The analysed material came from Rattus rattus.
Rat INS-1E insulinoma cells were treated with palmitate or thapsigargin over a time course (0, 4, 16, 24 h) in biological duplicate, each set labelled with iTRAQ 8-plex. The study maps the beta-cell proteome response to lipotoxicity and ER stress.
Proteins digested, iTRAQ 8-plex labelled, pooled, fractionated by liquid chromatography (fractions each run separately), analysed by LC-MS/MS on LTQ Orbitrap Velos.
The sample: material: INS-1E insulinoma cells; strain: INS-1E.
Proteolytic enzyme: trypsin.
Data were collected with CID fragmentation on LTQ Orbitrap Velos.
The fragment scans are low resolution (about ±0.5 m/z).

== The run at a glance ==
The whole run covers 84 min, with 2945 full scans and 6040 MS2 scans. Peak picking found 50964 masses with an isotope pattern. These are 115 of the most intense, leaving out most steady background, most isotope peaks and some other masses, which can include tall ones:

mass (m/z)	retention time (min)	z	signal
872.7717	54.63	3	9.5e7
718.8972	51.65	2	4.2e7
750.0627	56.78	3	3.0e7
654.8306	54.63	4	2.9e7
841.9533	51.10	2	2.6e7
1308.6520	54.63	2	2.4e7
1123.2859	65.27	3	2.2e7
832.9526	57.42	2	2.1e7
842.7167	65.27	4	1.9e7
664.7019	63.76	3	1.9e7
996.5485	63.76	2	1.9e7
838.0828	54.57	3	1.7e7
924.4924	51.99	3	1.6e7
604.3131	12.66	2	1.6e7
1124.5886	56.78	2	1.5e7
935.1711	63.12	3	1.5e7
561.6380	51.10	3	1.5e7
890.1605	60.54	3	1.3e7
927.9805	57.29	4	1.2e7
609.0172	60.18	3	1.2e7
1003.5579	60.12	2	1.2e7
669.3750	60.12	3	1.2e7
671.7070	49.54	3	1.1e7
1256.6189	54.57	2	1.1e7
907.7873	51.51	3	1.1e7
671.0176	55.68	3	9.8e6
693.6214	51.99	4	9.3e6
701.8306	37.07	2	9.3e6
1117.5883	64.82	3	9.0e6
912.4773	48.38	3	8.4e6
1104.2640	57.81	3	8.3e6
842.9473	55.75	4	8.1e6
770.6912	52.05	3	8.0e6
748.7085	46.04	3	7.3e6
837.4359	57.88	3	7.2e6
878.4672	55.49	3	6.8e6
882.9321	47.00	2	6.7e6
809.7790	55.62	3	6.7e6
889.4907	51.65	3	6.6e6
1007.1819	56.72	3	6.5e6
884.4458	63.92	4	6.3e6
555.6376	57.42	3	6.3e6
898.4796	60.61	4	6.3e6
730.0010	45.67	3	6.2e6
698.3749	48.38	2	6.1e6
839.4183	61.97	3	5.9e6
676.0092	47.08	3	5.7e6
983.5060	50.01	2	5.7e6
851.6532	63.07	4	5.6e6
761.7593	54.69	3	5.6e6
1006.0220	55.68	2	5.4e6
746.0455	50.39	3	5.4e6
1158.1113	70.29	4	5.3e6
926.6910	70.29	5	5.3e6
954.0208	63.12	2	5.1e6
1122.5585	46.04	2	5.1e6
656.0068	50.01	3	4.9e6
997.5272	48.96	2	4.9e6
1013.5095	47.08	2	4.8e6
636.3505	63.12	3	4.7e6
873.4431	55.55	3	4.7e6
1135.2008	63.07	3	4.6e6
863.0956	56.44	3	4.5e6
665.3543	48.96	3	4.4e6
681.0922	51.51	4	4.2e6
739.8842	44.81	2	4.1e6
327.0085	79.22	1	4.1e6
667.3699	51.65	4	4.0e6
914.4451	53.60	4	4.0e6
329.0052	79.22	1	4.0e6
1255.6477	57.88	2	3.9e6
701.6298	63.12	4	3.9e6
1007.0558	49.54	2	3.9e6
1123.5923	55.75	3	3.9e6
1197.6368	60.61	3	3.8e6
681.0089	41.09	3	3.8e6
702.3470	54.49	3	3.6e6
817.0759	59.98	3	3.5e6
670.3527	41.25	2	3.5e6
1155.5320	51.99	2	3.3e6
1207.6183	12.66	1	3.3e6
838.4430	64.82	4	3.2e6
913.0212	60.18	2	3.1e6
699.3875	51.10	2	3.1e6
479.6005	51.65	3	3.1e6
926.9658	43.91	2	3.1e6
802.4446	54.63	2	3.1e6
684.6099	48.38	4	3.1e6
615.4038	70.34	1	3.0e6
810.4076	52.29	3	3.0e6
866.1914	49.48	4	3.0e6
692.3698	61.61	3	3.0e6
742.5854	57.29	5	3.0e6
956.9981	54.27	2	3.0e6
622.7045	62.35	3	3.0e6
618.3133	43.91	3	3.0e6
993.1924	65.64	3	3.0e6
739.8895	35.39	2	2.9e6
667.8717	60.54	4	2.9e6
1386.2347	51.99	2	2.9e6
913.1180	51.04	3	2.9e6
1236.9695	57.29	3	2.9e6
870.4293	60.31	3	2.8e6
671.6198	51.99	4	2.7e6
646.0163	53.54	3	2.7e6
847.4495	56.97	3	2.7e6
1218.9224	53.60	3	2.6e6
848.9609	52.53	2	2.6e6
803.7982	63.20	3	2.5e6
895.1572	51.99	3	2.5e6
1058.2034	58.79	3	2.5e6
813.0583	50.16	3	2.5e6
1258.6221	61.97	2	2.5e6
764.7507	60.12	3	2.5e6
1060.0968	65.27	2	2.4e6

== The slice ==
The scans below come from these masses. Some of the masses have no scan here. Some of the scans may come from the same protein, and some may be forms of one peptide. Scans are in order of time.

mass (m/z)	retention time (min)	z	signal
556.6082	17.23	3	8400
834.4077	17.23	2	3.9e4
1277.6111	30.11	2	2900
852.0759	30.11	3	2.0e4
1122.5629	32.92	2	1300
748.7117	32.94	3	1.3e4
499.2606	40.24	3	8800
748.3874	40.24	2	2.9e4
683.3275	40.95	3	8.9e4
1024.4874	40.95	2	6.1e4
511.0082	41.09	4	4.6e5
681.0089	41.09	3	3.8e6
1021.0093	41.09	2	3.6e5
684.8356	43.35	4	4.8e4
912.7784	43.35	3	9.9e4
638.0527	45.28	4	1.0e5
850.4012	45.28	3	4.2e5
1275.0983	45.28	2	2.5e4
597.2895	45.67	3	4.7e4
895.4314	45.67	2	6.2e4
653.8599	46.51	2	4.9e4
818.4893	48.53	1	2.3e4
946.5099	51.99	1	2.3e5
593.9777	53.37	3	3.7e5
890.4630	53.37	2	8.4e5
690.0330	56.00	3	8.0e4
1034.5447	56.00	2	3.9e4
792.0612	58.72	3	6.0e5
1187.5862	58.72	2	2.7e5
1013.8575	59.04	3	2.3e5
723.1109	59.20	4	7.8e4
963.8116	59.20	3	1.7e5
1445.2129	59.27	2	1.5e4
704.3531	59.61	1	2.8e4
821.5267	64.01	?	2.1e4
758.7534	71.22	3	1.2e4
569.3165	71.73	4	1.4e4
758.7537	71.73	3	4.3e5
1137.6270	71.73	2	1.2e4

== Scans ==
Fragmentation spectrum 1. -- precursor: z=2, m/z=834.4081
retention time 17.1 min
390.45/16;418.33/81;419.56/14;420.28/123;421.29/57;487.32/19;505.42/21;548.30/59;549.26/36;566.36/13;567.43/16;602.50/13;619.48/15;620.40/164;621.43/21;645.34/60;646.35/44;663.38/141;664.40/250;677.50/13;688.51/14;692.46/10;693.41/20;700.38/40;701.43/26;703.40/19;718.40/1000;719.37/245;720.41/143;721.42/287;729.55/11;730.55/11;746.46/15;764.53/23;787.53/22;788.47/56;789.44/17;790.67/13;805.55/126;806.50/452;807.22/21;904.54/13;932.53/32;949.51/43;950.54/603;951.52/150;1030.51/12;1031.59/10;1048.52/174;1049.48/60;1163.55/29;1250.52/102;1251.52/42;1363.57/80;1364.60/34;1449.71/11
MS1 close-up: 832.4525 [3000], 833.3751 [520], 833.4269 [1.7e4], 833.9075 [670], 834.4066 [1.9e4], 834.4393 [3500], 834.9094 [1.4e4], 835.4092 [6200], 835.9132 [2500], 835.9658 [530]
Annotated peaks: 718.40 [y8], 1048.52 [y12], 1163.55 [y13], 1250.52 [y14], 418.33 [b1], 505.42 [b2], 620.40 [b3], 764.53 [b5], 950.54 [b7], 700.38 [y8-H2O], 487.32 [b2-H2O], 746.46 [b5-H2O], 932.53 [b7-H2O], 719.37 [y8 M+1], 951.52 [b7 M+1], 1049.48 [y12 M+1], 1251.52 [y14 M+1]
Potential peptides:
#1 [iTRAQ8plex]-LSDGSADPSSSAGGR (confident)

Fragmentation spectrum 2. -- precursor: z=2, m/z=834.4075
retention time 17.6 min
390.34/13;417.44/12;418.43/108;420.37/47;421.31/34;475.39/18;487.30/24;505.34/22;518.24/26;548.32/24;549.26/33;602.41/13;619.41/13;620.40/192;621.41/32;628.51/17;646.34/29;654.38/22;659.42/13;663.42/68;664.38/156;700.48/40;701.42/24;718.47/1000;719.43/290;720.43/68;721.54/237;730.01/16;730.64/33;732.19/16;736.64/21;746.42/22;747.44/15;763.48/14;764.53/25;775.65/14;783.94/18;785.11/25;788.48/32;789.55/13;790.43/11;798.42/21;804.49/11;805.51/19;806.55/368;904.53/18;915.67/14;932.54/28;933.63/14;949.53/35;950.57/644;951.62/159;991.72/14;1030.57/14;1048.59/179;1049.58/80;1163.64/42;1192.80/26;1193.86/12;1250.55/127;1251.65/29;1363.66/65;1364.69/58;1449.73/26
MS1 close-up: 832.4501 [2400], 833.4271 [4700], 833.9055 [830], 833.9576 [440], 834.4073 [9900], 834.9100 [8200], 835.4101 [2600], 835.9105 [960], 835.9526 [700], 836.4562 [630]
The same precursor as scan 1. Shared peaks include that scan's b2, b3, b5, b7, y8, y12, y13 and y14.
Annotated peaks: 718.47 [y8], 1048.59 [y12], 1163.64 [y13], 1250.55 [y14], 418.43 [b1], 505.34 [b2], 620.40 [b3], 764.53 [b5], 950.57 [b7], 700.48 [y8-H2O], 746.42 [b5-H2O], 932.54 [b7-H2O], 736.64 [a5], 719.43 [y8 M+1], 933.63 [b7-H2O M+1], 951.62 [b7 M+1], 1049.58 [y12 M+1], 1251.65 [y14 M+1]
Potential peptides:
#1 [iTRAQ8plex]-LSDGSADPSSSAGGR (confident)

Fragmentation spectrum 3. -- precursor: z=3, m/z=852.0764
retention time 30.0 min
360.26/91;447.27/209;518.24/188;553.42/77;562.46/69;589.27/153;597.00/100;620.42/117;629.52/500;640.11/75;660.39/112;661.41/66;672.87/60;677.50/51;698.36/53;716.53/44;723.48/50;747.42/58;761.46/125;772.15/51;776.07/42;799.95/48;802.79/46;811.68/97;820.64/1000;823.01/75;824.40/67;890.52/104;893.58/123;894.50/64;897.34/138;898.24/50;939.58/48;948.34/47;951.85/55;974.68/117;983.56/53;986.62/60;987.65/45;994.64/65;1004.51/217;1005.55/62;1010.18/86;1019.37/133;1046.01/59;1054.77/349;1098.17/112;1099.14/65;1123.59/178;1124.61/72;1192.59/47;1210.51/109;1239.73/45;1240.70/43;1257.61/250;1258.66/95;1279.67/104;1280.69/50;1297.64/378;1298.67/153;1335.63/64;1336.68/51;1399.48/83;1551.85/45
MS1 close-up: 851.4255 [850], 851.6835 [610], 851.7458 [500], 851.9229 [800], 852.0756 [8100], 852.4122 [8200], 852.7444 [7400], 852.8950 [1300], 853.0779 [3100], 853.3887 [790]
Annotated peaks: 360.26 [y3], 447.27 [y4], 518.24 [y5], 589.27 [y6], 660.39 [y7], 761.46 [y8], 890.52 [y9], 1004.51 [y10], 1257.61 [y13], 629.52 [y13++], 672.87 [y14++], 716.53 [y15++], 562.46 [b3], 677.50 [b4], 893.58 [b6], 994.64 [b7], 1123.59 [b8], 1210.51 [b9], 1297.64 [b10], 776.07 [b13++], 897.34 [b15++], 983.56 [b17++], 1019.37 [b18++], 1054.77 [b19++], 1098.17 [b20++], 1239.73 [y13-H2O], 620.42 [y13-H2O++], 1192.59 [b9-H2O], 1279.67 [b10-H2O], 974.68 [b17-H2O++], 1010.18 [b18-H2O++], 894.50 [b6 M+1], 1005.55 [y10 M+1], 1124.61 [b8 M+1], 1240.70 [y13-H2O M+1], 1258.66 [y13 M+1], 1280.69 [b10-H2O M+1], 1298.67 [b10 M+1]
Potential peptides:
#1 [iTRAQ8plex]-ASVDSETESSPGVNETAAASGQR (confident)

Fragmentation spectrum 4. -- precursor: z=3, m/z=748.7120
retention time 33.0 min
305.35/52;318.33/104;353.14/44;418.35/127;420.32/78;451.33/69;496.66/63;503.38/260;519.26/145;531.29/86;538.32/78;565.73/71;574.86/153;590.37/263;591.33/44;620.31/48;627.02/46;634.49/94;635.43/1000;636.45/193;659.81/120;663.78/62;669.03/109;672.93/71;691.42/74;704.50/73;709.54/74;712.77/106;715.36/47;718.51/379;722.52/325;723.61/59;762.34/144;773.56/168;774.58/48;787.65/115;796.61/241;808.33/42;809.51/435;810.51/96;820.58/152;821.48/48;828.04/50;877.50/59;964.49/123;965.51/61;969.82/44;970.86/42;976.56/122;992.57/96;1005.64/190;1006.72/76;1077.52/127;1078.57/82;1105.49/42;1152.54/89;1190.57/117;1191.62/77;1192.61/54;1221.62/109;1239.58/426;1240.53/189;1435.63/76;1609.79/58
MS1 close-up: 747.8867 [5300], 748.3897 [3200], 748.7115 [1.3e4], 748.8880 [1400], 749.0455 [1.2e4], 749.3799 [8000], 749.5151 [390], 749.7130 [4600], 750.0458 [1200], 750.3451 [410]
Annotated peaks: 451.33 [y1], 635.43 [y3], 318.33 [y3++], 722.52 [y4], 809.51 [y5], 1005.64 [y7], 503.38 [y7++], 627.02 [y9++], 712.77 [y11++], 828.04 [y13++], 420.32 [b1], 590.37 [b3], 691.42 [b4], 820.58 [b5], 992.57 [b7], 1152.54 [b8], 1239.58 [b9], 620.31 [b9++], 669.03 [b10++], 1435.63 [b11], 718.51 [b11++], 762.34 [b12++], 1609.79 [b13], 1221.62 [b9-H2O], 659.81 [b10-H2O++], 709.54 [b11-H2O++], 796.61 [b13-H2O++], 964.49 [a7], 591.33 [b3 M+1], 636.45 [y3 M+1], 723.61 [y4 M+1], 810.51 [y5 M+1], 821.48 [b5 M+1], 1006.72 [y7 M+1], 1240.53 [b9 M+1]
Potential peptides:
#1 [iTRAQ8plex]-DAVTEGN[Deamidated]C[Carbamidomethyl]SPVSSPSK[iTRAQ8plex] (confident)

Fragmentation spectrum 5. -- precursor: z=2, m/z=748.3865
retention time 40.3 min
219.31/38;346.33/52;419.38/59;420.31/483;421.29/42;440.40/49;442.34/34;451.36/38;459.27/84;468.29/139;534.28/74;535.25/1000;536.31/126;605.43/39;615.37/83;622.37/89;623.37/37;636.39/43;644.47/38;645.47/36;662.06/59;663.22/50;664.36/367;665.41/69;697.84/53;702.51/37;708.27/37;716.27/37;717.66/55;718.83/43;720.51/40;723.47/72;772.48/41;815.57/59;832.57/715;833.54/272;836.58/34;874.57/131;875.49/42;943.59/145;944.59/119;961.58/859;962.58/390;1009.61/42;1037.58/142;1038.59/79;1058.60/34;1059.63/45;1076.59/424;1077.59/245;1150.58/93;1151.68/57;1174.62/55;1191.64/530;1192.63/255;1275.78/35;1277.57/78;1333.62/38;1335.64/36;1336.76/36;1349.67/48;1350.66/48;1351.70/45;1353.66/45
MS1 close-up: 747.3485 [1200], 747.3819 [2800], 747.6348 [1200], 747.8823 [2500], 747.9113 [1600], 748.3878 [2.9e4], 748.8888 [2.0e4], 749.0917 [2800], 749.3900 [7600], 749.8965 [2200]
Annotated peaks: 346.33 [y3], 459.27 [y4], 622.37 [y5], 832.57 [y7], 961.58 [y8], 1076.59 [y9], 420.31 [b1], 535.25 [b2], 664.36 [b3], 874.57 [b5], 1037.58 [b6], 1150.58 [b7], 442.34 [y4-NH3], 605.43 [y5-NH3], 815.57 [y7-NH3], 943.59 [y8-H2O], 1058.60 [y9-H2O], 1059.63 [y9-NH3], 636.39 [a3], 1009.61 [a6], 421.29 [b1 M+1], 536.31 [b2 M+1], 623.37 [y5 M+1], 665.41 [b3 M+1], 833.54 [y7 M+1], 875.49 [b5 M+1], 962.58 [y8 M+1], 1038.59 [b6 M+1], 1077.59 [y9 M+1], 1151.68 [b7 M+1]
Potential peptides:
#1 [iTRAQ8plex]-DDEPLYIGNR (confident)

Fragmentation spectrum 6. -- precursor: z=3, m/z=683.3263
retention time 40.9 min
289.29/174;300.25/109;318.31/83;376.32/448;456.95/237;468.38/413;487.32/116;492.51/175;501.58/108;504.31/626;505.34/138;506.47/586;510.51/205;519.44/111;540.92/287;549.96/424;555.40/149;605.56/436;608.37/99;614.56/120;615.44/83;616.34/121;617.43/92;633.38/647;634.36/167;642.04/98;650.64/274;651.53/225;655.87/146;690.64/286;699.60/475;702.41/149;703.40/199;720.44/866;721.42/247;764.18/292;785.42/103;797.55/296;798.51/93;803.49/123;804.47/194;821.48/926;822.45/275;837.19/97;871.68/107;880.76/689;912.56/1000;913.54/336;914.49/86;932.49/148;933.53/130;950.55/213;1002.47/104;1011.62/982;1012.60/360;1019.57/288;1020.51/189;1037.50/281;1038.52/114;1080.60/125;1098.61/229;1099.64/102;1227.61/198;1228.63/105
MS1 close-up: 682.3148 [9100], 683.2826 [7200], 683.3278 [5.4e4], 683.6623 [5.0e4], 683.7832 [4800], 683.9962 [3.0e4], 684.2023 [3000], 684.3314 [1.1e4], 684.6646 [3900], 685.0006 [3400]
Annotated peaks: 289.29 [y2], 376.32 [y3], 504.31 [y4], 633.38 [y5], 720.44 [y6], 821.48 [y7], 950.55 [y8], 1037.50 [y9], 519.44 [y9++], 468.38 [b1], 555.40 [b2], 797.55 [b4], 912.56 [b5], 1011.62 [b6], 506.47 [b6++], 1098.61 [b7], 549.96 [b7++], 1227.61 [b8], 614.56 [b8++], 837.19 [b12++], 880.76 [b13++], 487.32 [y4-NH3], 616.34 [y5-NH3], 702.41 [y6-H2O], 703.40 [y6-NH3], 803.49 [y7-H2O], 804.47 [y7-NH3], 932.49 [y8-H2O], 1019.57 [y9-H2O], 510.51 [y9-H2O++], 1080.60 [b7-H2O], 540.92 [b7-H2O++], 605.56 [b8-H2O++], 699.60 [b10-H2O++], 764.18 [b11-H2O++], 871.68 [b13-H2O++], 505.34 [y4 M+1], 634.36 [y5 M+1], 721.42 [y6 M+1], 798.51 [b4 M+1], 822.45 [y7 M+1], 913.54 [b5 M+1], 1012.60 [b6 M+1], 1020.51 [y9-H2O M+1], 1038.52 [y9 M+1], 1099.64 [b7 M+1], 1228.63 [b8 M+1]
Potential peptides:
#1 [iTRAQ8plex]-YSLEDVSETSEQSNR (confident)

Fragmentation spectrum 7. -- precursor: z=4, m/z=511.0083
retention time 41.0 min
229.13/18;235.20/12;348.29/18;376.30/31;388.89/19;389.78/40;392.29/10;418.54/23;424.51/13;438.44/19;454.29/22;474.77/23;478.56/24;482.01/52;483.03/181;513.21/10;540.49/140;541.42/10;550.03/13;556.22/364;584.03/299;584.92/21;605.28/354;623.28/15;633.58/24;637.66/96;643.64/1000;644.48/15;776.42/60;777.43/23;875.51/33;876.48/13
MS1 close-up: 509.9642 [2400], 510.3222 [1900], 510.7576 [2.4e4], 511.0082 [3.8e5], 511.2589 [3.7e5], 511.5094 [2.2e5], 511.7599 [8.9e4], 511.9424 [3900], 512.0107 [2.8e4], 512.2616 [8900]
Annotated peaks: 418.54 [y4++], 483.03 [y5++], 540.49 [y6++], 584.03 [y7++], 389.78 [y7+++], 633.58 [y8++], 474.77 [y9+++], 556.22 [y11+++], 605.28 [y12+++], 643.64 [y13+++], 376.30 [b3], 776.42 [b6], 875.51 [b7], 482.01 [b8++], 637.66 [y13-H2O+++], 777.43 [b6 M+1], 876.48 [b7 M+1]
Potential peptides:
#1 [Acetyl]-ADFEDRVSDEEK[iTRAQ8plex]VR (confident)

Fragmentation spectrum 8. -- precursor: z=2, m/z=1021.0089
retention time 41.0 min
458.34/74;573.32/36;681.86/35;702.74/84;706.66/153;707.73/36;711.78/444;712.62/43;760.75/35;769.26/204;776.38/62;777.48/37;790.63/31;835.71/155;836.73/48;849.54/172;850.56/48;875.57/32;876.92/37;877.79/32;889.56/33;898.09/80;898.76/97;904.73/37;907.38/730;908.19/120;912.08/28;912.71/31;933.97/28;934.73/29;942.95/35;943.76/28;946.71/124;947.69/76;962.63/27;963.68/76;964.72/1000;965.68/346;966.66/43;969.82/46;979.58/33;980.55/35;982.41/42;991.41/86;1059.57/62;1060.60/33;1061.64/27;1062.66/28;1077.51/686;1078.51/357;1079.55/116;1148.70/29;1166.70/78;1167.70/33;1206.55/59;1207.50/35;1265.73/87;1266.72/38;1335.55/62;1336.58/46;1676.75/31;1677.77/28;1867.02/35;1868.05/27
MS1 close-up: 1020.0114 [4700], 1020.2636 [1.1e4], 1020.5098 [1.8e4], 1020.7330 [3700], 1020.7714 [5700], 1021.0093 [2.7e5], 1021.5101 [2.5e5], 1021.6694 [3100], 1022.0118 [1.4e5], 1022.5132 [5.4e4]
Annotated peaks: 706.66 [y3], 835.71 [y4], 1166.70 [y7], 1265.73 [y8], 711.78 [y9++], 769.26 [y10++], 907.38 [y12++], 776.38 [b6], 1077.51 [b9], 1206.55 [b10], 1335.55 [b11], 1867.02 [b13], 946.71 [y5-H2O], 1062.66 [y6-NH3], 1148.70 [y7-H2O], 702.74 [y9-H2O++], 898.09 [y12-H2O++], 1059.57 [b9-H2O], 964.72 [y5 or y13++], 707.73 [y3 M+1], 777.48 [b6 M+1], 836.73 [y4 M+1], 1078.51 [b9 M+1], 1167.70 [y7 M+1], 1207.50 [b10 M+1], 1266.72 [y8 M+1], 1336.58 [b11 M+1], 1868.05 [b13 M+1]
Potential peptides:
#1 [Acetyl]-ADFEDRVSDEEK[iTRAQ8plex]VR (confident)

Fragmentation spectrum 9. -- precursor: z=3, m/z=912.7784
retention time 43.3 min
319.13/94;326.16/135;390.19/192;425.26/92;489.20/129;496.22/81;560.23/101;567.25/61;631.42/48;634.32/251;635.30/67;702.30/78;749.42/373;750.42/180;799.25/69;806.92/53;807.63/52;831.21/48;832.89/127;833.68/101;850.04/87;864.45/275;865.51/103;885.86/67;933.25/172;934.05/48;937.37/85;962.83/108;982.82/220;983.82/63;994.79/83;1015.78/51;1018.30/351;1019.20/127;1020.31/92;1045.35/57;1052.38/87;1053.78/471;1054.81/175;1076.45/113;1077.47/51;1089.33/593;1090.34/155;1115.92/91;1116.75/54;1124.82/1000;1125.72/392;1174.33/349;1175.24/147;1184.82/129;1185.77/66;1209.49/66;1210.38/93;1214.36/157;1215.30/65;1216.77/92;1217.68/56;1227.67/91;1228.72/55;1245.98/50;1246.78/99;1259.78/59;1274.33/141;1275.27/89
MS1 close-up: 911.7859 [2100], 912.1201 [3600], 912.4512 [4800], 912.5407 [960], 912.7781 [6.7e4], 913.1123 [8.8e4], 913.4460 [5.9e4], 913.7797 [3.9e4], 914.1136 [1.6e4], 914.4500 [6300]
Annotated peaks: 634.32 [y5], 749.42 [y6], 864.45 [y7], 1076.45 [y9], 832.89 [y11++], 933.25 [y13++], 982.82 [y14++], 1018.30 [y15++], 1053.78 [y16++], 1089.33 [y17++], 1124.82 [y18++], 1174.33 [y19++], 806.92 [y20+++], 1274.33 [y21++], 850.04 [y21+++], 319.13 [b2], 390.19 [b3], 489.20 [b4], 560.23 [b5], 631.42 [b6], 702.30 [b7], 937.37 [b15++], 994.79 [b16++], 1052.38 [b17++], 1245.98 [b20++], 635.30 [y5 M+1], 750.42 [y6 M+1], 865.51 [y7 M+1], 1077.47 [y9 M+1]
Potential peptides:
#1 [Acetyl]-M[Oxidation]EAVAAAAVAERK[iTRAQ8plex]PDDDC[Carbamidomethyl]VEAR (confident)

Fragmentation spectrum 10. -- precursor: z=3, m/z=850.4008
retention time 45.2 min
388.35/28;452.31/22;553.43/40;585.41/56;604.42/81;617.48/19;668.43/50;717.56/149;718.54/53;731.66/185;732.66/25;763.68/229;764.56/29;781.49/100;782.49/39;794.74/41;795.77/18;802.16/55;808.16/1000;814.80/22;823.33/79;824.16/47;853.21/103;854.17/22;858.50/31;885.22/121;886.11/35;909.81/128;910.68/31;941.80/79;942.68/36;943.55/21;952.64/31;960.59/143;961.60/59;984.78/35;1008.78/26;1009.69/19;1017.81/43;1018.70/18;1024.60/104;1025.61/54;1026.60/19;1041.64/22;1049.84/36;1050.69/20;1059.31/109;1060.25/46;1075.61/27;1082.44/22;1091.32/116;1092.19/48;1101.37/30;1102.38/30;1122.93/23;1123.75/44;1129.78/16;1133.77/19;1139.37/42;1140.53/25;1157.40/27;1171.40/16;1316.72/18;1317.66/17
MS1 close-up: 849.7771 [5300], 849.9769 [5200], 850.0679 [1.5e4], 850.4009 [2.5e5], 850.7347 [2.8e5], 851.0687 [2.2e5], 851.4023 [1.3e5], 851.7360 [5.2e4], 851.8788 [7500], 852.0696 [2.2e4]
Annotated peaks: 781.49 [y6], 1024.60 [y8], 941.80 [y15++], 1049.84 [y17++], 553.43 [b2], 668.43 [b3], 585.41 [b7++], 763.68 [b10++], 885.22 [b12++], 984.78 [b14++], 782.49 [y6 M+1], 1025.61 [y8 M+1]
Potential peptides:
#1 [iTRAQ8plex]-M[Oxidation]TDTERDQIDQDAQIFM[Oxidation]R (fairly confident)

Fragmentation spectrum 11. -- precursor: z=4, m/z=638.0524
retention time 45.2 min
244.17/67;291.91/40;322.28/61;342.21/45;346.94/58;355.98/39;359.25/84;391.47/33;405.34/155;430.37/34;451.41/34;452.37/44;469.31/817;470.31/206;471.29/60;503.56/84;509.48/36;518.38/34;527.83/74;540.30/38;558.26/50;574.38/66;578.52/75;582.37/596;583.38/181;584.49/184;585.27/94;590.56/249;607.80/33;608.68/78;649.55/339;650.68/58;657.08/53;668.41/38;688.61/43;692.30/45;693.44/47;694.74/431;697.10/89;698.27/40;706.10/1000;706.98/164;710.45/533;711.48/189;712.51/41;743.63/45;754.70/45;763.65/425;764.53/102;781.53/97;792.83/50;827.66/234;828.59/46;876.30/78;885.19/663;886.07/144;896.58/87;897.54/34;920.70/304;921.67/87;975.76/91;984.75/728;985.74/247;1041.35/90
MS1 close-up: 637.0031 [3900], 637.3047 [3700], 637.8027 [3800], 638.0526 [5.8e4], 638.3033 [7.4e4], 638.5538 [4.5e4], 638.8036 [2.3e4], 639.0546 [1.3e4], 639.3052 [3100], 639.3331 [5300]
The same neutral mass as scan 10, in a different charge state and at about the same time. Shared peaks include that scan's b3, b10++, b12++, b14++ and y6.
Annotated peaks: 322.28 [y2], 469.31 [y3], 582.37 [y4], 710.45 [y5], 781.53 [y6], 896.58 [y7], 452.37 [b1], 668.41 [b3], 649.55 [b8++], 706.10 [b9++], 763.65 [b10++], 827.66 [b11++], 885.19 [b12++], 920.70 [b13++], 984.75 [b14++], 1041.35 [b15++], 693.44 [y5-NH3], 697.10 [b9-H2O++], 975.76 [b14-H2O++], 470.31 [y3 M+1], 583.38 [y4 M+1], 711.48 [y5 M+1], 897.54 [y7 M+1]
Potential peptides:
#1 [iTRAQ8plex]-M[Oxidation]TDTERDQIDQDAQIFM[Oxidation]R (confident)

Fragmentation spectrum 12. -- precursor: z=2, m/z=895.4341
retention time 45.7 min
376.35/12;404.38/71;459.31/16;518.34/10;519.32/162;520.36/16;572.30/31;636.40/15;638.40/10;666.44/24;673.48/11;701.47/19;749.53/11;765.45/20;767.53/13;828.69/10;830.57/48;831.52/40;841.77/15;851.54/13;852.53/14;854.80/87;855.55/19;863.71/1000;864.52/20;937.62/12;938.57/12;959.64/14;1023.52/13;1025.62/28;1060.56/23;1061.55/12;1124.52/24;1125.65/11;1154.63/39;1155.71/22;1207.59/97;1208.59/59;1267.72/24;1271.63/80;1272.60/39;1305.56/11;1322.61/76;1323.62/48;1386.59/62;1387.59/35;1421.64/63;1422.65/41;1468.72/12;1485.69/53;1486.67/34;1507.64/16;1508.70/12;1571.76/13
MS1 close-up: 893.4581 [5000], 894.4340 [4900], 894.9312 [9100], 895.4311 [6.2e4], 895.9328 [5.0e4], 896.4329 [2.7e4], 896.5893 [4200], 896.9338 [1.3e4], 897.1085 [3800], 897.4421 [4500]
Annotated peaks: 636.40 [y5], 1124.52 [y9], 1271.63 [y10], 1386.59 [y11], 404.38 [b1], 519.32 [b2], 666.44 [b3], 1025.62 [b6], 1154.63 [b7], 1267.72 [b8], 520.36 [b2 M+1], 1125.65 [y9 M+1], 1155.71 [b7 M+1], 1272.60 [y10 M+1], 1387.59 [y11 M+1]
Potential peptides:
#1 [iTRAQ8plex]-VDFTEEEISNM[Oxidation]R (confident)

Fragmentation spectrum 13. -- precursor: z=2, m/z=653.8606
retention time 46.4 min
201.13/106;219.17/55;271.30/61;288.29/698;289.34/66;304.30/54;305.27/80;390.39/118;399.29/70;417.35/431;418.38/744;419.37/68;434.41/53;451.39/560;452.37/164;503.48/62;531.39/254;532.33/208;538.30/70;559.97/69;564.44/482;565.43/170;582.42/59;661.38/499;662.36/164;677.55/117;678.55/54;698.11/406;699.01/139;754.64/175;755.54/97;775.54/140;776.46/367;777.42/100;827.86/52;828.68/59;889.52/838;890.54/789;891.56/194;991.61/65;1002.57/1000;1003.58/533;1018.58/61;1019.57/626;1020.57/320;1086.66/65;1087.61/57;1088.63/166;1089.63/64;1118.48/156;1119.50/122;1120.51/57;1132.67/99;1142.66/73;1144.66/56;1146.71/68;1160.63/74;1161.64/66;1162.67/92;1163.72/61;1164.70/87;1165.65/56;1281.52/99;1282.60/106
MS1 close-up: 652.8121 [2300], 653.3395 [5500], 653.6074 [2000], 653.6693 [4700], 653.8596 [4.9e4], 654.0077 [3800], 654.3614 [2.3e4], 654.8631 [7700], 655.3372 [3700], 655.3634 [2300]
Annotated peaks: 288.29 [y2], 417.35 [y3], 532.33 [y4], 661.38 [y5], 776.46 [y6], 889.52 [y7], 418.38 [b1], 531.39 [b2], 775.54 [b4], 1019.57 [b6], 1132.67 [b7], 271.30 [y2-NH3], 399.29 [y3-H2O], 390.39 [a1], 503.48 [a2], 991.61 [a6], 419.37 [b1 M+1], 662.36 [y5 M+1], 777.42 [y6 M+1], 1020.57 [b6 M+1]
Potential peptides:
#1 [iTRAQ8plex]-LLDEDEIR (confident)

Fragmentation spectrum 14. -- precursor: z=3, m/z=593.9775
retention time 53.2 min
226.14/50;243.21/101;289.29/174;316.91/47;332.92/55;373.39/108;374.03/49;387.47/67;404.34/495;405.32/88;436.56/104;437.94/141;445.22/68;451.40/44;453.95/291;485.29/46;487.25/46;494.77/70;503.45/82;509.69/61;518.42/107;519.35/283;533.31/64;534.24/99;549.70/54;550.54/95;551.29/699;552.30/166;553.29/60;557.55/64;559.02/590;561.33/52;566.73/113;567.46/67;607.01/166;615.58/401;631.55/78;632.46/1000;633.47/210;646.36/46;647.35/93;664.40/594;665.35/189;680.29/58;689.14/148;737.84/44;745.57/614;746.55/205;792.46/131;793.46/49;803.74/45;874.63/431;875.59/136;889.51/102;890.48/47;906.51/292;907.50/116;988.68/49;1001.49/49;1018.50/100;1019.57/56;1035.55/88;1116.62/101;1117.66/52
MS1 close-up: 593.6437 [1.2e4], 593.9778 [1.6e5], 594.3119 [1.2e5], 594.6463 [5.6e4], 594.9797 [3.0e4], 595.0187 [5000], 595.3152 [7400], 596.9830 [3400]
Annotated peaks: 289.29 [y2], 551.29 [y4], 664.40 [y5], 332.92 [y5++], 792.46 [y6], 906.51 [y7], 453.95 [y7++], 1035.55 [y8], 518.42 [y8++], 631.55 [y10++], 519.35 [b2], 632.46 [b3], 745.57 [b4], 874.63 [b5], 437.94 [b5++], 988.68 [b6], 1116.62 [b7], 559.02 [b7++], 615.58 [b8++], 803.74 [b11++], 533.31 [y4-H2O], 534.24 [y4-NH3], 646.36 [y5-H2O], 647.35 [y5-NH3], 889.51 [y7-NH3], 1018.50 [y8-NH3], 404.34 [b1 or y3], 689.14 [b9++ or y11++], 552.30 [y4 M+1], 633.47 [b3 M+1], 665.35 [y5 M+1], 793.46 [y6 M+1], 875.59 [b5 M+1], 890.48 [y7-NH3 M+1], 907.50 [y7 M+1], 1019.57 [y8-NH3 M+1], 1117.66 [b7 M+1]
Potential peptides:
#1 [iTRAQ8plex]-VDILENQLM[Oxidation]DNR (confident)

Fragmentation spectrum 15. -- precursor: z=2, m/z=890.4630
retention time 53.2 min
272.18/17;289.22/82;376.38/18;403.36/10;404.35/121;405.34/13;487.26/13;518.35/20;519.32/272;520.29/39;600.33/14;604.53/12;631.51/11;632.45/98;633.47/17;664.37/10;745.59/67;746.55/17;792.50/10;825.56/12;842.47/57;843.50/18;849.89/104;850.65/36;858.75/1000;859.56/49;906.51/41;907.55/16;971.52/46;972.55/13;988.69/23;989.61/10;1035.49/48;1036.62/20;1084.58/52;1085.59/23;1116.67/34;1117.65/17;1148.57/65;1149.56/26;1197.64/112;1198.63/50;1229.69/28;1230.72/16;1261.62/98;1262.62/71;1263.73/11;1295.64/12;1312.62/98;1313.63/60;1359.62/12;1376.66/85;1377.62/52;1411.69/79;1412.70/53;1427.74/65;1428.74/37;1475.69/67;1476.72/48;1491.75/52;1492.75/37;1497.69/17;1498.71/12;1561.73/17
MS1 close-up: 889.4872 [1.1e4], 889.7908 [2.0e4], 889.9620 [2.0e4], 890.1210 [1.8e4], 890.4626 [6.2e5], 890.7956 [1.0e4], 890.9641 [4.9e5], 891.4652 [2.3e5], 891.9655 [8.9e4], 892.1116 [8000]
Same neutral mass as scan 14, in a different charge state and at about the same time. The peaks in common include that scan's b3, b4, b6, b7, y2, y5, y7 and y8.
Annotated peaks: 289.22 [y2], 664.37 [y5], 906.51 [y7], 1035.49 [y8], 1148.57 [y9], 1261.62 [y10], 1376.66 [y11], 404.35 [b1], 519.32 [b2], 632.45 [b3], 745.59 [b4], 988.69 [b6], 1116.67 [b7], 1229.69 [b8], 1491.75 [b10], 971.52 [b6-NH3], 405.34 [b1 M+1], 520.29 [b2 M+1], 633.47 [b3 M+1], 746.55 [b4 M+1], 907.55 [y7 M+1], 972.55 [b6-NH3 M+1], 989.61 [b6 M+1], 1036.62 [y8 M+1], 1117.65 [b7 M+1], 1149.56 [y9 M+1], 1230.72 [b8 M+1], 1262.62 [y10 M+1], 1377.62 [y11 M+1], 1492.75 [b10 M+1]
Potential peptides:
#1 [iTRAQ8plex]-VDILENQLM[Oxidation]DNR (confident)

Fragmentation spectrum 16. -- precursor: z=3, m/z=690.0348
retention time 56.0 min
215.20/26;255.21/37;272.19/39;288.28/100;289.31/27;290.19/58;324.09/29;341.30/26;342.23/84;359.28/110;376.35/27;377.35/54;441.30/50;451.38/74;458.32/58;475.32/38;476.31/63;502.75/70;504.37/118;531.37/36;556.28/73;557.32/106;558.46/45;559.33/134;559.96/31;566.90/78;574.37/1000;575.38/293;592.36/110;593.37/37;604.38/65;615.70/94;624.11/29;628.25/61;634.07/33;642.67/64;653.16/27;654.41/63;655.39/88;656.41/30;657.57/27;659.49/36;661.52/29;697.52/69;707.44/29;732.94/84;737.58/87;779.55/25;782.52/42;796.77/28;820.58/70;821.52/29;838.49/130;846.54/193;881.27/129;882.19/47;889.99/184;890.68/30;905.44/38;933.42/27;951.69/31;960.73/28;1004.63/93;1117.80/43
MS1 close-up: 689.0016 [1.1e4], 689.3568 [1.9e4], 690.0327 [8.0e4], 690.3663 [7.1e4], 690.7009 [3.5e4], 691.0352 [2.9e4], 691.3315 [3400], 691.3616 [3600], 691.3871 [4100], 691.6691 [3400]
Annotated peaks: 290.19 [y2], 377.35 [y3], 604.38 [y5], 838.49 [y7], 951.69 [y8], 905.44 [b5], 1004.63 [b6], 1117.80 [b7], 559.33 [b7++], 615.70 [b8++], 697.52 [b9++], 732.94 [b10++], 846.54 [b12++], 889.99 [b13++], 272.19 [y2-H2O], 359.28 [y3-H2O], 458.32 [y4-H2O], 531.37 [b2-NH3], 659.49 [b3-H2O], 881.27 [b13-H2O++]
Potential peptides:
#1 [iTRAQ8plex]-NEEEVVILYAQVSDR (fairly confident)

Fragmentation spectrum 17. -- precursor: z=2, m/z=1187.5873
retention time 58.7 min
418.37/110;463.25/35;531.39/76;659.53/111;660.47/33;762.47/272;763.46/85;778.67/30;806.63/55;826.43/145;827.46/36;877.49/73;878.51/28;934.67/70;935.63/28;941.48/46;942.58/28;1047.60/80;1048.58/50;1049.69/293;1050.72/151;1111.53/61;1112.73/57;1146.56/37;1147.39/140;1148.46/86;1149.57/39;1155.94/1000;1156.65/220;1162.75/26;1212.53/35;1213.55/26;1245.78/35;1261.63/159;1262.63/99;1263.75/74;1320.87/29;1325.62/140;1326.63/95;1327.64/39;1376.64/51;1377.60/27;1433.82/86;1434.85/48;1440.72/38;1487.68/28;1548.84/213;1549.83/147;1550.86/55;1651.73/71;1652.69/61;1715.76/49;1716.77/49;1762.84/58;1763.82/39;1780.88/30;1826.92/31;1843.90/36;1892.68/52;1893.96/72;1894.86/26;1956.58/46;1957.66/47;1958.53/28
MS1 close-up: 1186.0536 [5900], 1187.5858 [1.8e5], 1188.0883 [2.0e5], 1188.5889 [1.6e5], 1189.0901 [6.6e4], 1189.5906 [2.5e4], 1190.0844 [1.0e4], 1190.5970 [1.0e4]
Annotated peaks: 463.25 [y3], 826.43 [y6], 941.48 [y7], 1111.53 [y9], 1212.53 [y10], 1325.62 [y11], 1440.72 [y12], 1715.76 [y14], 1843.90 [y15], 418.37 [b1], 531.39 [b2], 659.53 [b3], 806.63 [b4], 934.67 [b5], 1049.69 [b6], 1162.75 [b7], 1263.75 [b8], 1320.87 [b9], 1433.82 [b10], 1548.84 [b11], 1245.78 [b8-H2O], 1893.96 [b14-H2O], 778.67 [a4], 660.47 [b3 M+1], 827.46 [y6 M+1], 935.63 [b5 M+1], 942.58 [y7 M+1], 1050.72 [b6 M+1], 1213.55 [y10 M+1], 1326.63 [y11 M+1], 1434.85 [b10 M+1], 1549.83 [b11 M+1], 1716.77 [y14 M+1], 1894.86 [b14-H2O M+1]
Potential peptides:
#1 [iTRAQ8plex]-LLQFQDLTGIDSM[Oxidation]EQC[Carbamidomethyl]R (confident)

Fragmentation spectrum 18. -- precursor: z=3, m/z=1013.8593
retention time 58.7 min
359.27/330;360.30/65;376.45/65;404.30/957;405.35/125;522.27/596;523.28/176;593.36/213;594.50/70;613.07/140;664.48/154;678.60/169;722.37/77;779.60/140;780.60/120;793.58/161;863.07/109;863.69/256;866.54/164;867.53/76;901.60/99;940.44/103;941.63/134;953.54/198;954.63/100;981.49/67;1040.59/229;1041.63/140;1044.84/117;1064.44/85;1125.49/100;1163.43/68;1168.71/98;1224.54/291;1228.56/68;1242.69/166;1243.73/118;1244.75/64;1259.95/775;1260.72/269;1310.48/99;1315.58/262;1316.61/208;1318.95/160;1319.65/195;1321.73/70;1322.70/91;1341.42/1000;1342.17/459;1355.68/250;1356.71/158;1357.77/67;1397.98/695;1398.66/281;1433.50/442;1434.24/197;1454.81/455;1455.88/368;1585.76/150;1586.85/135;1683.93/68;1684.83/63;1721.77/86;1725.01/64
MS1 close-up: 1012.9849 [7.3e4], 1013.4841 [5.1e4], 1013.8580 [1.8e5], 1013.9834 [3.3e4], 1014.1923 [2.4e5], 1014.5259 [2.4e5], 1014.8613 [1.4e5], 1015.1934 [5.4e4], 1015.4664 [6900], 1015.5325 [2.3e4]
Annotated peaks: 359.27 [y3], 522.27 [y4], 593.36 [y5], 664.48 [y6], 866.54 [y8], 953.54 [y9], 1040.59 [y10], 1168.71 [y11], 1315.58 [y12], 1585.76 [y15], 793.58 [y15++], 1684.83 [y16], 1318.95 [y25++], 404.30 [b1], 941.63 [b6], 1242.69 [b9], 1355.68 [b10], 678.60 [b10++], 1454.81 [b11], 1725.01 [b14], 863.07 [b14++], 1259.95 [b22++], 1341.42 [b23++], 1397.98 [b24++], 1433.50 [b25++], 940.44 [y18-NH3++ or y18-H2O++], 1224.54 [b21++ or b9-H2O], 360.30 [y3 M+1], 405.35 [b1 M+1], 523.28 [y4 M+1], 594.50 [y5 M+1], 867.53 [y8 M+1], 954.63 [y9 M+1], 1041.63 [y10 M+1], 1243.73 [b9 M+1], 1316.61 [y12 M+1], 1356.71 [b10 M+1], 1455.88 [b11 M+1], 1586.85 [y15 M+1]
Potential peptides:
#1 [iTRAQ8plex]-VPPETIDSVIVGNVM[Oxidation]QSSSDAAYLAR (confident)

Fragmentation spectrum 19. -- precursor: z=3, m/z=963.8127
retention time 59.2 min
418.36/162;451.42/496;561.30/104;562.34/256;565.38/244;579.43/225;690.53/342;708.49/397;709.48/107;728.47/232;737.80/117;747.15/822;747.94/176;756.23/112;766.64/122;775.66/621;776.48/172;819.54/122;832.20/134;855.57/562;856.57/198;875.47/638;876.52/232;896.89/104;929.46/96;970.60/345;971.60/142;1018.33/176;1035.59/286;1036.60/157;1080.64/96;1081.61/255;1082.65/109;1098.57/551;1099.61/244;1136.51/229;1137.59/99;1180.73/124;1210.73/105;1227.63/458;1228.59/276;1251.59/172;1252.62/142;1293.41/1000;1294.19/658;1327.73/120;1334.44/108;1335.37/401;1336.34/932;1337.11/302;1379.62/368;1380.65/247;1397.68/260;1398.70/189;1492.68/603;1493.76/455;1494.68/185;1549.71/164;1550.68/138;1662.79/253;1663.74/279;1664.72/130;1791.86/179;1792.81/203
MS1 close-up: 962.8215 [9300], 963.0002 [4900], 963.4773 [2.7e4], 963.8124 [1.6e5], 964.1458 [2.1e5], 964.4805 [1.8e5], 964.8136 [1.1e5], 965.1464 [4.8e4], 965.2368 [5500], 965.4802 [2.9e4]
Annotated peaks: 451.42 [y1], 579.43 [y2], 708.49 [y3], 855.57 [y4], 970.60 [y5], 1098.57 [y6], 1227.63 [y7], 1397.68 [y9], 756.23 [y10++], 418.36 [b1], 565.38 [b2], 728.47 [b3], 875.47 [b4], 1035.59 [b5], 1136.51 [b6], 1251.59 [b7], 1379.62 [b8], 1492.68 [b9], 747.15 [b9++], 1549.71 [b10], 775.66 [b10++], 1662.79 [b11], 832.20 [b11++], 1791.86 [b12], 896.89 [b12++], 1018.33 [b14++], 561.30 [y2-H2O], 562.34 [y2-NH3], 1080.64 [y6-H2O], 690.53 [b8++ or y9-H2O++], 1081.61 [y15++ or y6-NH3], 709.48 [y3 M+1], 856.57 [y4 M+1], 876.52 [b4 M+1], 971.60 [y5 M+1], 1036.60 [b5 M+1], 1099.61 [y6 M+1], 1137.59 [b6 M+1], 1228.59 [y7 M+1], 1252.62 [b7 M+1], 1380.65 [b8 M+1], 1398.70 [y9 M+1], 1493.76 [b9 M+1], 1550.68 [b10 M+1], 1663.74 [b11 M+1], 1792.81 [b12 M+1]
Potential peptides:
#1 [iTRAQ8plex]-LM[Oxidation]YFC[Carbamidomethyl]TDQLGLEQDFEQK[iTRAQ8plex] (confident)

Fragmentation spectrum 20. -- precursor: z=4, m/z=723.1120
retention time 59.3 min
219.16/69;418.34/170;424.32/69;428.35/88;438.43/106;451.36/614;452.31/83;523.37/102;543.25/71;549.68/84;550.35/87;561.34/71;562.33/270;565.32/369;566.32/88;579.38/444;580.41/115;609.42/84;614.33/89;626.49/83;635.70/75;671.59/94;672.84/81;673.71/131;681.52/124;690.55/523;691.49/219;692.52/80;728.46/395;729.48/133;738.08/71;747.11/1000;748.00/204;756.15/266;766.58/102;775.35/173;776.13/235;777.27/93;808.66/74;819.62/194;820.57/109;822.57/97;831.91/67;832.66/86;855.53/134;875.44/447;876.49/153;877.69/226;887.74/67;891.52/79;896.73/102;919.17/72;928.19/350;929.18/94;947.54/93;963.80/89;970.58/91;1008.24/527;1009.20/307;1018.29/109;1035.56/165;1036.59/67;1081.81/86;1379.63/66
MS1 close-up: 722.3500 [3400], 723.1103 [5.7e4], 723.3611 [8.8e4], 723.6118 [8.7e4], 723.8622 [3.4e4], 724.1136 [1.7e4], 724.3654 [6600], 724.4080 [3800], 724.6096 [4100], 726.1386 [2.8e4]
Same neutral mass as scan 19, in a different charge state and at about the same time. Recurring here: that scan's b11++, b12++, b14++, y1, y2, y4, y5 and y10++.
Annotated peaks: 451.36 [y1], 579.38 [y2], 855.53 [y4], 428.35 [y4++], 970.58 [y5], 614.33 [y7++], 756.15 [y10++], 877.69 [y12++], 928.19 [y13++], 1008.24 [y14++], 1081.81 [y15++], 418.34 [b1], 565.32 [b2], 728.46 [b3], 875.44 [b4], 438.43 [b4++], 1035.56 [b5], 626.49 [b7++], 1379.63 [b8], 747.11 [b9++], 775.35 [b10++], 831.91 [b11++], 896.73 [b12++], 1018.29 [b14++], 561.34 [y2-H2O], 562.33 [y2-NH3], 919.17 [y13-H2O++], 738.08 [b9-H2O++], 766.58 [b10-H2O++], 887.74 [b12-H2O++], 690.55 [b8++ or y9-H2O++], 452.31 [y1 M+1], 566.32 [b2 M+1], 580.41 [y2 M+1], 729.48 [b3 M+1], 876.49 [b4 M+1], 1036.59 [b5 M+1]
Potential peptides:
#1 [iTRAQ8plex]-LM[Oxidation]YFC[Carbamidomethyl]TDQLGLEQDFEQK[iTRAQ8plex] (confident)

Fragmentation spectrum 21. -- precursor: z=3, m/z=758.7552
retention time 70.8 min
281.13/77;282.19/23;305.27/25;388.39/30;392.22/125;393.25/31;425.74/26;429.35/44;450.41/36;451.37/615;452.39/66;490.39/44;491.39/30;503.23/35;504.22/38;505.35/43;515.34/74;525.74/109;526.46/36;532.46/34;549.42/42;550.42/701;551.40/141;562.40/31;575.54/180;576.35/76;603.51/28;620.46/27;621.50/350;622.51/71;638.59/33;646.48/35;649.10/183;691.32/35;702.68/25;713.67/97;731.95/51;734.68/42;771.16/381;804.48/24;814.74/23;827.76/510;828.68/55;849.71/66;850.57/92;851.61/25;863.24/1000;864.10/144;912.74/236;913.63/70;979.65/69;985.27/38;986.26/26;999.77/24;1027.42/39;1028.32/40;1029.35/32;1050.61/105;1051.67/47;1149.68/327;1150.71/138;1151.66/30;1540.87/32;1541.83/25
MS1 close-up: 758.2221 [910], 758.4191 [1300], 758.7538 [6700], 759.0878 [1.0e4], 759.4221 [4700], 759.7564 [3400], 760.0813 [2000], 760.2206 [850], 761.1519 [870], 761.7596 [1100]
Annotated peaks: 451.37 [y1], 550.42 [y2], 621.50 [y3], 734.68 [y4], 849.71 [y5], 850.57 [b5], 979.65 [b6], 1050.61 [b7], 525.74 [b7++], 1149.68 [b8], 575.54 [b8++], 649.10 [b9++], 713.67 [b10++], 1540.87 [b11], 771.16 [b11++], 827.76 [b12++], 863.24 [b13++], 912.74 [b14++], 532.46 [y2-H2O], 603.51 [y3-H2O], 620.46 [b3-H2O], 452.39 [y1 M+1], 551.40 [y2 M+1], 622.51 [y3 M+1], 851.61 [b5 M+1], 1051.67 [b7 M+1], 1150.71 [b8 M+1], 1541.83 [b11 M+1]
Potential peptides:
#1 [iTRAQ8plex]-ADM[Oxidation]VIEAVFEDLAVK[iTRAQ8plex] (confident)

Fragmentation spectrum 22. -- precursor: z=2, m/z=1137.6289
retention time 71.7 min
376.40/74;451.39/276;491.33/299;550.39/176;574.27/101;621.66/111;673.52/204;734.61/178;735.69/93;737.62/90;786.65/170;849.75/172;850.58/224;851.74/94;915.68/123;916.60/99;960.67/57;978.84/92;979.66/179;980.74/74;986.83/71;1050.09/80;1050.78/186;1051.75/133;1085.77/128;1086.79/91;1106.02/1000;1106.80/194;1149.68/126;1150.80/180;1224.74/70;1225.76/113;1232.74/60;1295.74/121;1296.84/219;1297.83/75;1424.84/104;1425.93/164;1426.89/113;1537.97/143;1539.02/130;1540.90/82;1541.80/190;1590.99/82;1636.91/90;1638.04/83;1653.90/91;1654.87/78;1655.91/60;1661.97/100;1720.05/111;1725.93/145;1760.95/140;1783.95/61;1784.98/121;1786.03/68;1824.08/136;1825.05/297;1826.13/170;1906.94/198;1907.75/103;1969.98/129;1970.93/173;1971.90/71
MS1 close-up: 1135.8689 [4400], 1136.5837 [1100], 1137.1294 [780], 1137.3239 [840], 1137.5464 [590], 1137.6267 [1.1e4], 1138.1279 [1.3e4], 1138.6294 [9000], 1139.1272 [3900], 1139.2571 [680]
The same neutral mass as scan 21, at another charge. Recurring here: scan 21's b7, b8, b11, y1, y2, y3, y4 and y5.
Annotated peaks: 451.39 [y1], 550.39 [y2], 621.66 [y3], 734.61 [y4], 849.75 [y5], 978.84 [y6], 1224.74 [y8], 1295.74 [y9], 1424.84 [y10], 1537.97 [y11], 1783.95 [y13], 376.40 [b1], 491.33 [b2], 737.62 [b4], 850.58 [b5], 979.66 [b6], 1050.78 [b7], 1149.68 [b8], 1296.84 [b9], 1425.93 [b10], 1540.90 [b11], 1653.90 [b12], 1824.08 [b14], 960.67 [y6-H2O], 735.69 [y4 M+1], 851.74 [b5 M+1], 980.74 [b6 M+1], 1051.75 [b7 M+1], 1297.83 [b9 M+1], 1426.89 [b10 M+1], 1539.02 [y11 M+1], 1654.87 [b12 M+1]
Potential peptides:
#1 [iTRAQ8plex]-ADM[Oxidation]VIEAVFEDLAVK[iTRAQ8plex] (confident)

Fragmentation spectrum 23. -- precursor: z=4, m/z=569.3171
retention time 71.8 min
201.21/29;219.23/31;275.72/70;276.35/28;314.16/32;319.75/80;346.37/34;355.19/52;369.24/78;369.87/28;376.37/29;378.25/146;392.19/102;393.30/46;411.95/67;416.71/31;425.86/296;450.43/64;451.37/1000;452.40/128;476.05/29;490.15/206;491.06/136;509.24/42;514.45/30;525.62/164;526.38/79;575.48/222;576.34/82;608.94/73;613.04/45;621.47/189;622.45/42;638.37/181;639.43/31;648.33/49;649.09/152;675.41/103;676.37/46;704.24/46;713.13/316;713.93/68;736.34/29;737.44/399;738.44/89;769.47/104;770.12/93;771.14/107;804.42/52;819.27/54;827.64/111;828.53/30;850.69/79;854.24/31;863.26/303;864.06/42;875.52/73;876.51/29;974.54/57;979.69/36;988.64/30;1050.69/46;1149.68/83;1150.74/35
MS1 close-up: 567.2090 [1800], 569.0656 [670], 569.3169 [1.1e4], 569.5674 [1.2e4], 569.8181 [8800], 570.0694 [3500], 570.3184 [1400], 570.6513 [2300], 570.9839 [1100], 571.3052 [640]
Same neutral mass as scan 22, at another charge and at about the same time. The peaks in common include scan 22's b1, b4, b6, b7, b8, y1 and y3.
Annotated peaks: 451.37 [y1], 275.72 [y2++], 621.47 [y3], 613.04 [y8++], 648.33 [y9++], 713.13 [y10++], 769.47 [y11++], 376.37 [b1], 638.37 [b3], 319.75 [b3++], 737.44 [b4], 979.69 [b6], 1050.69 [b7], 525.62 [b7++], 1149.68 [b8], 575.48 [b8++], 649.09 [b9++], 771.14 [b11++], 827.64 [b12++], 863.26 [b13++], 490.15 [y6++ or b6++], 452.40 [y1 M+1], 622.45 [y3 M+1], 738.44 [b4 M+1], 1150.74 [b8 M+1]
Potential peptides:
#1 [iTRAQ8plex]-ADM[Oxidation]VIEAVFEDLAVK[iTRAQ8plex] (confident)

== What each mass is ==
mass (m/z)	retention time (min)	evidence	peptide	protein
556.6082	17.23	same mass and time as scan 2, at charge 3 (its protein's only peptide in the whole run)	[iTRAQ8plex]-LSDGSADPSSSAGGR	Brat1 (rests on one peptide)
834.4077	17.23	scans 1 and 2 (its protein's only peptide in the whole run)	[iTRAQ8plex]-LSDGSADPSSSAGGR	Brat1 (rests on one peptide)
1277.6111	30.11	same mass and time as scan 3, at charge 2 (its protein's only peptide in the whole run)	[iTRAQ8plex]-ASVDSETESSPGVNETAAASGQR	Rnmt (rests on one peptide)
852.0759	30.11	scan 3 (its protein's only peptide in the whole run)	[iTRAQ8plex]-ASVDSETESSPGVNETAAASGQR	Rnmt (rests on one peptide)
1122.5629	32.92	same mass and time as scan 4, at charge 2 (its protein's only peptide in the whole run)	[iTRAQ8plex]-DAVTEGN[Deamidated]C[Carbamidomethyl]SPVSSPSK[iTRAQ8plex]	Sphkap (rests on one peptide)
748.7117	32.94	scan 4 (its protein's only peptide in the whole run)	[iTRAQ8plex]-DAVTEGN[Deamidated]C[Carbamidomethyl]SPVSSPSK[iTRAQ8plex]	Sphkap (rests on one peptide)
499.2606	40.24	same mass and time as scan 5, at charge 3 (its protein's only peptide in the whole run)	[iTRAQ8plex]-DDEPLYIGNR	Nfasc (rests on one peptide)
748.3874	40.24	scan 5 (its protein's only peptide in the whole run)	[iTRAQ8plex]-DDEPLYIGNR	Nfasc (rests on one peptide)
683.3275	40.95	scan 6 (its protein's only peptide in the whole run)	[iTRAQ8plex]-YSLEDVSETSEQSNR	Tssc4 (rests on one peptide)
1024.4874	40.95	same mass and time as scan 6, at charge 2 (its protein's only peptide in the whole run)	[iTRAQ8plex]-YSLEDVSETSEQSNR	Tssc4 (rests on one peptide)
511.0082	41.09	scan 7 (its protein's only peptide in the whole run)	[Acetyl]-ADFEDRVSDEEK[iTRAQ8plex]VR	Capza1 (rests on one peptide)
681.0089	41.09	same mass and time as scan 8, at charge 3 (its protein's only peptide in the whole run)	[Acetyl]-ADFEDRVSDEEK[iTRAQ8plex]VR	Capza1 (rests on one peptide)
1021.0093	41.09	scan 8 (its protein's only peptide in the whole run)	[Acetyl]-ADFEDRVSDEEK[iTRAQ8plex]VR	Capza1 (rests on one peptide)
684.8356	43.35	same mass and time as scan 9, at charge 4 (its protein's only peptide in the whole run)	[Acetyl]-M[Oxidation]EAVAAAAVAERK[iTRAQ8plex]PDDDC[Carbamidomethyl]VEAR	Ccdc97 (rests on one peptide)
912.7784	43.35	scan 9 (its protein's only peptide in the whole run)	[Acetyl]-M[Oxidation]EAVAAAAVAERK[iTRAQ8plex]PDDDC[Carbamidomethyl]VEAR	Ccdc97 (rests on one peptide)
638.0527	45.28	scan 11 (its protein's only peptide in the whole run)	[iTRAQ8plex]-M[Oxidation]TDTERDQIDQDAQIFM[Oxidation]R	Stx18 (rests on one peptide)
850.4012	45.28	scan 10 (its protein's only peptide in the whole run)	[iTRAQ8plex]-M[Oxidation]TDTERDQIDQDAQIFM[Oxidation]R	Stx18 (rests on one peptide)
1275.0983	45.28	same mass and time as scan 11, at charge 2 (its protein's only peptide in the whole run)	[iTRAQ8plex]-M[Oxidation]TDTERDQIDQDAQIFM[Oxidation]R	Stx18 (rests on one peptide)
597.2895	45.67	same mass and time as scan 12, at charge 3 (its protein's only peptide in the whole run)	[iTRAQ8plex]-VDFTEEEISNM[Oxidation]R	Iqgap2 (rests on one peptide)
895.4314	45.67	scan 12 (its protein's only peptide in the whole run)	[iTRAQ8plex]-VDFTEEEISNM[Oxidation]R	Iqgap2 (rests on one peptide)
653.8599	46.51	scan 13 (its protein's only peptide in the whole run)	[iTRAQ8plex]-LLDEDEIR	Htatsf1 (rests on one peptide)
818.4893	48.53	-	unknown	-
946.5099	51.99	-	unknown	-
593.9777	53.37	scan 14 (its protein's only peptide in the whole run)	[iTRAQ8plex]-VDILENQLM[Oxidation]DNR	Gstm7 (rests on one peptide)
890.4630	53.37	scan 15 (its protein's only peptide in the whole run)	[iTRAQ8plex]-VDILENQLM[Oxidation]DNR	Gstm7 (rests on one peptide)
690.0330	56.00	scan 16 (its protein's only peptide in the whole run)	[iTRAQ8plex]-NEEEVVILYAQVSDR	C1qtnf1 (rests on one peptide)
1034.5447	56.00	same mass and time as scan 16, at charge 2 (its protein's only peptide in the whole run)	[iTRAQ8plex]-NEEEVVILYAQVSDR	C1qtnf1 (rests on one peptide)
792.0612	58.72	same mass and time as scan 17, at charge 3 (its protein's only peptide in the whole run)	[iTRAQ8plex]-LLQFQDLTGIDSM[Oxidation]EQC[Carbamidomethyl]R	FAS-associated factor 2 (A6KAX8) (rests on one peptide)
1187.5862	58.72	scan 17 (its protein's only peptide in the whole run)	[iTRAQ8plex]-LLQFQDLTGIDSM[Oxidation]EQC[Carbamidomethyl]R	FAS-associated factor 2 (A6KAX8) (rests on one peptide)
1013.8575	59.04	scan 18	[iTRAQ8plex]-VPPETIDSVIVGNVM[Oxidation]QSSSDAAYLAR	Acaa2
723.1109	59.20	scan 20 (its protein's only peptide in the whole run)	[iTRAQ8plex]-LM[Oxidation]YFC[Carbamidomethyl]TDQLGLEQDFEQK[iTRAQ8plex]	Arhgap35 (rests on one peptide)
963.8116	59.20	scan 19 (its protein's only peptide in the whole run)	[iTRAQ8plex]-LM[Oxidation]YFC[Carbamidomethyl]TDQLGLEQDFEQK[iTRAQ8plex]	Arhgap35 (rests on one peptide)
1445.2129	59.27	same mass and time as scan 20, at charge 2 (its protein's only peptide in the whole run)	[iTRAQ8plex]-LM[Oxidation]YFC[Carbamidomethyl]TDQLGLEQDFEQK[iTRAQ8plex]	Arhgap35 (rests on one peptide)
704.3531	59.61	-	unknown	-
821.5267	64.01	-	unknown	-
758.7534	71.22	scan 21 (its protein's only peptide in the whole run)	[iTRAQ8plex]-ADM[Oxidation]VIEAVFEDLAVK[iTRAQ8plex]	Hadha (rests on one peptide)
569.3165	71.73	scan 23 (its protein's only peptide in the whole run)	[iTRAQ8plex]-ADM[Oxidation]VIEAVFEDLAVK[iTRAQ8plex]	Hadha (rests on one peptide)
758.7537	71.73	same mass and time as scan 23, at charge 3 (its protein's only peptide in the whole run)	[iTRAQ8plex]-ADM[Oxidation]VIEAVFEDLAVK[iTRAQ8plex]	Hadha (rests on one peptide)
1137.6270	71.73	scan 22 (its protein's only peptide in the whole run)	[iTRAQ8plex]-ADM[Oxidation]VIEAVFEDLAVK[iTRAQ8plex]	Hadha (rests on one peptide)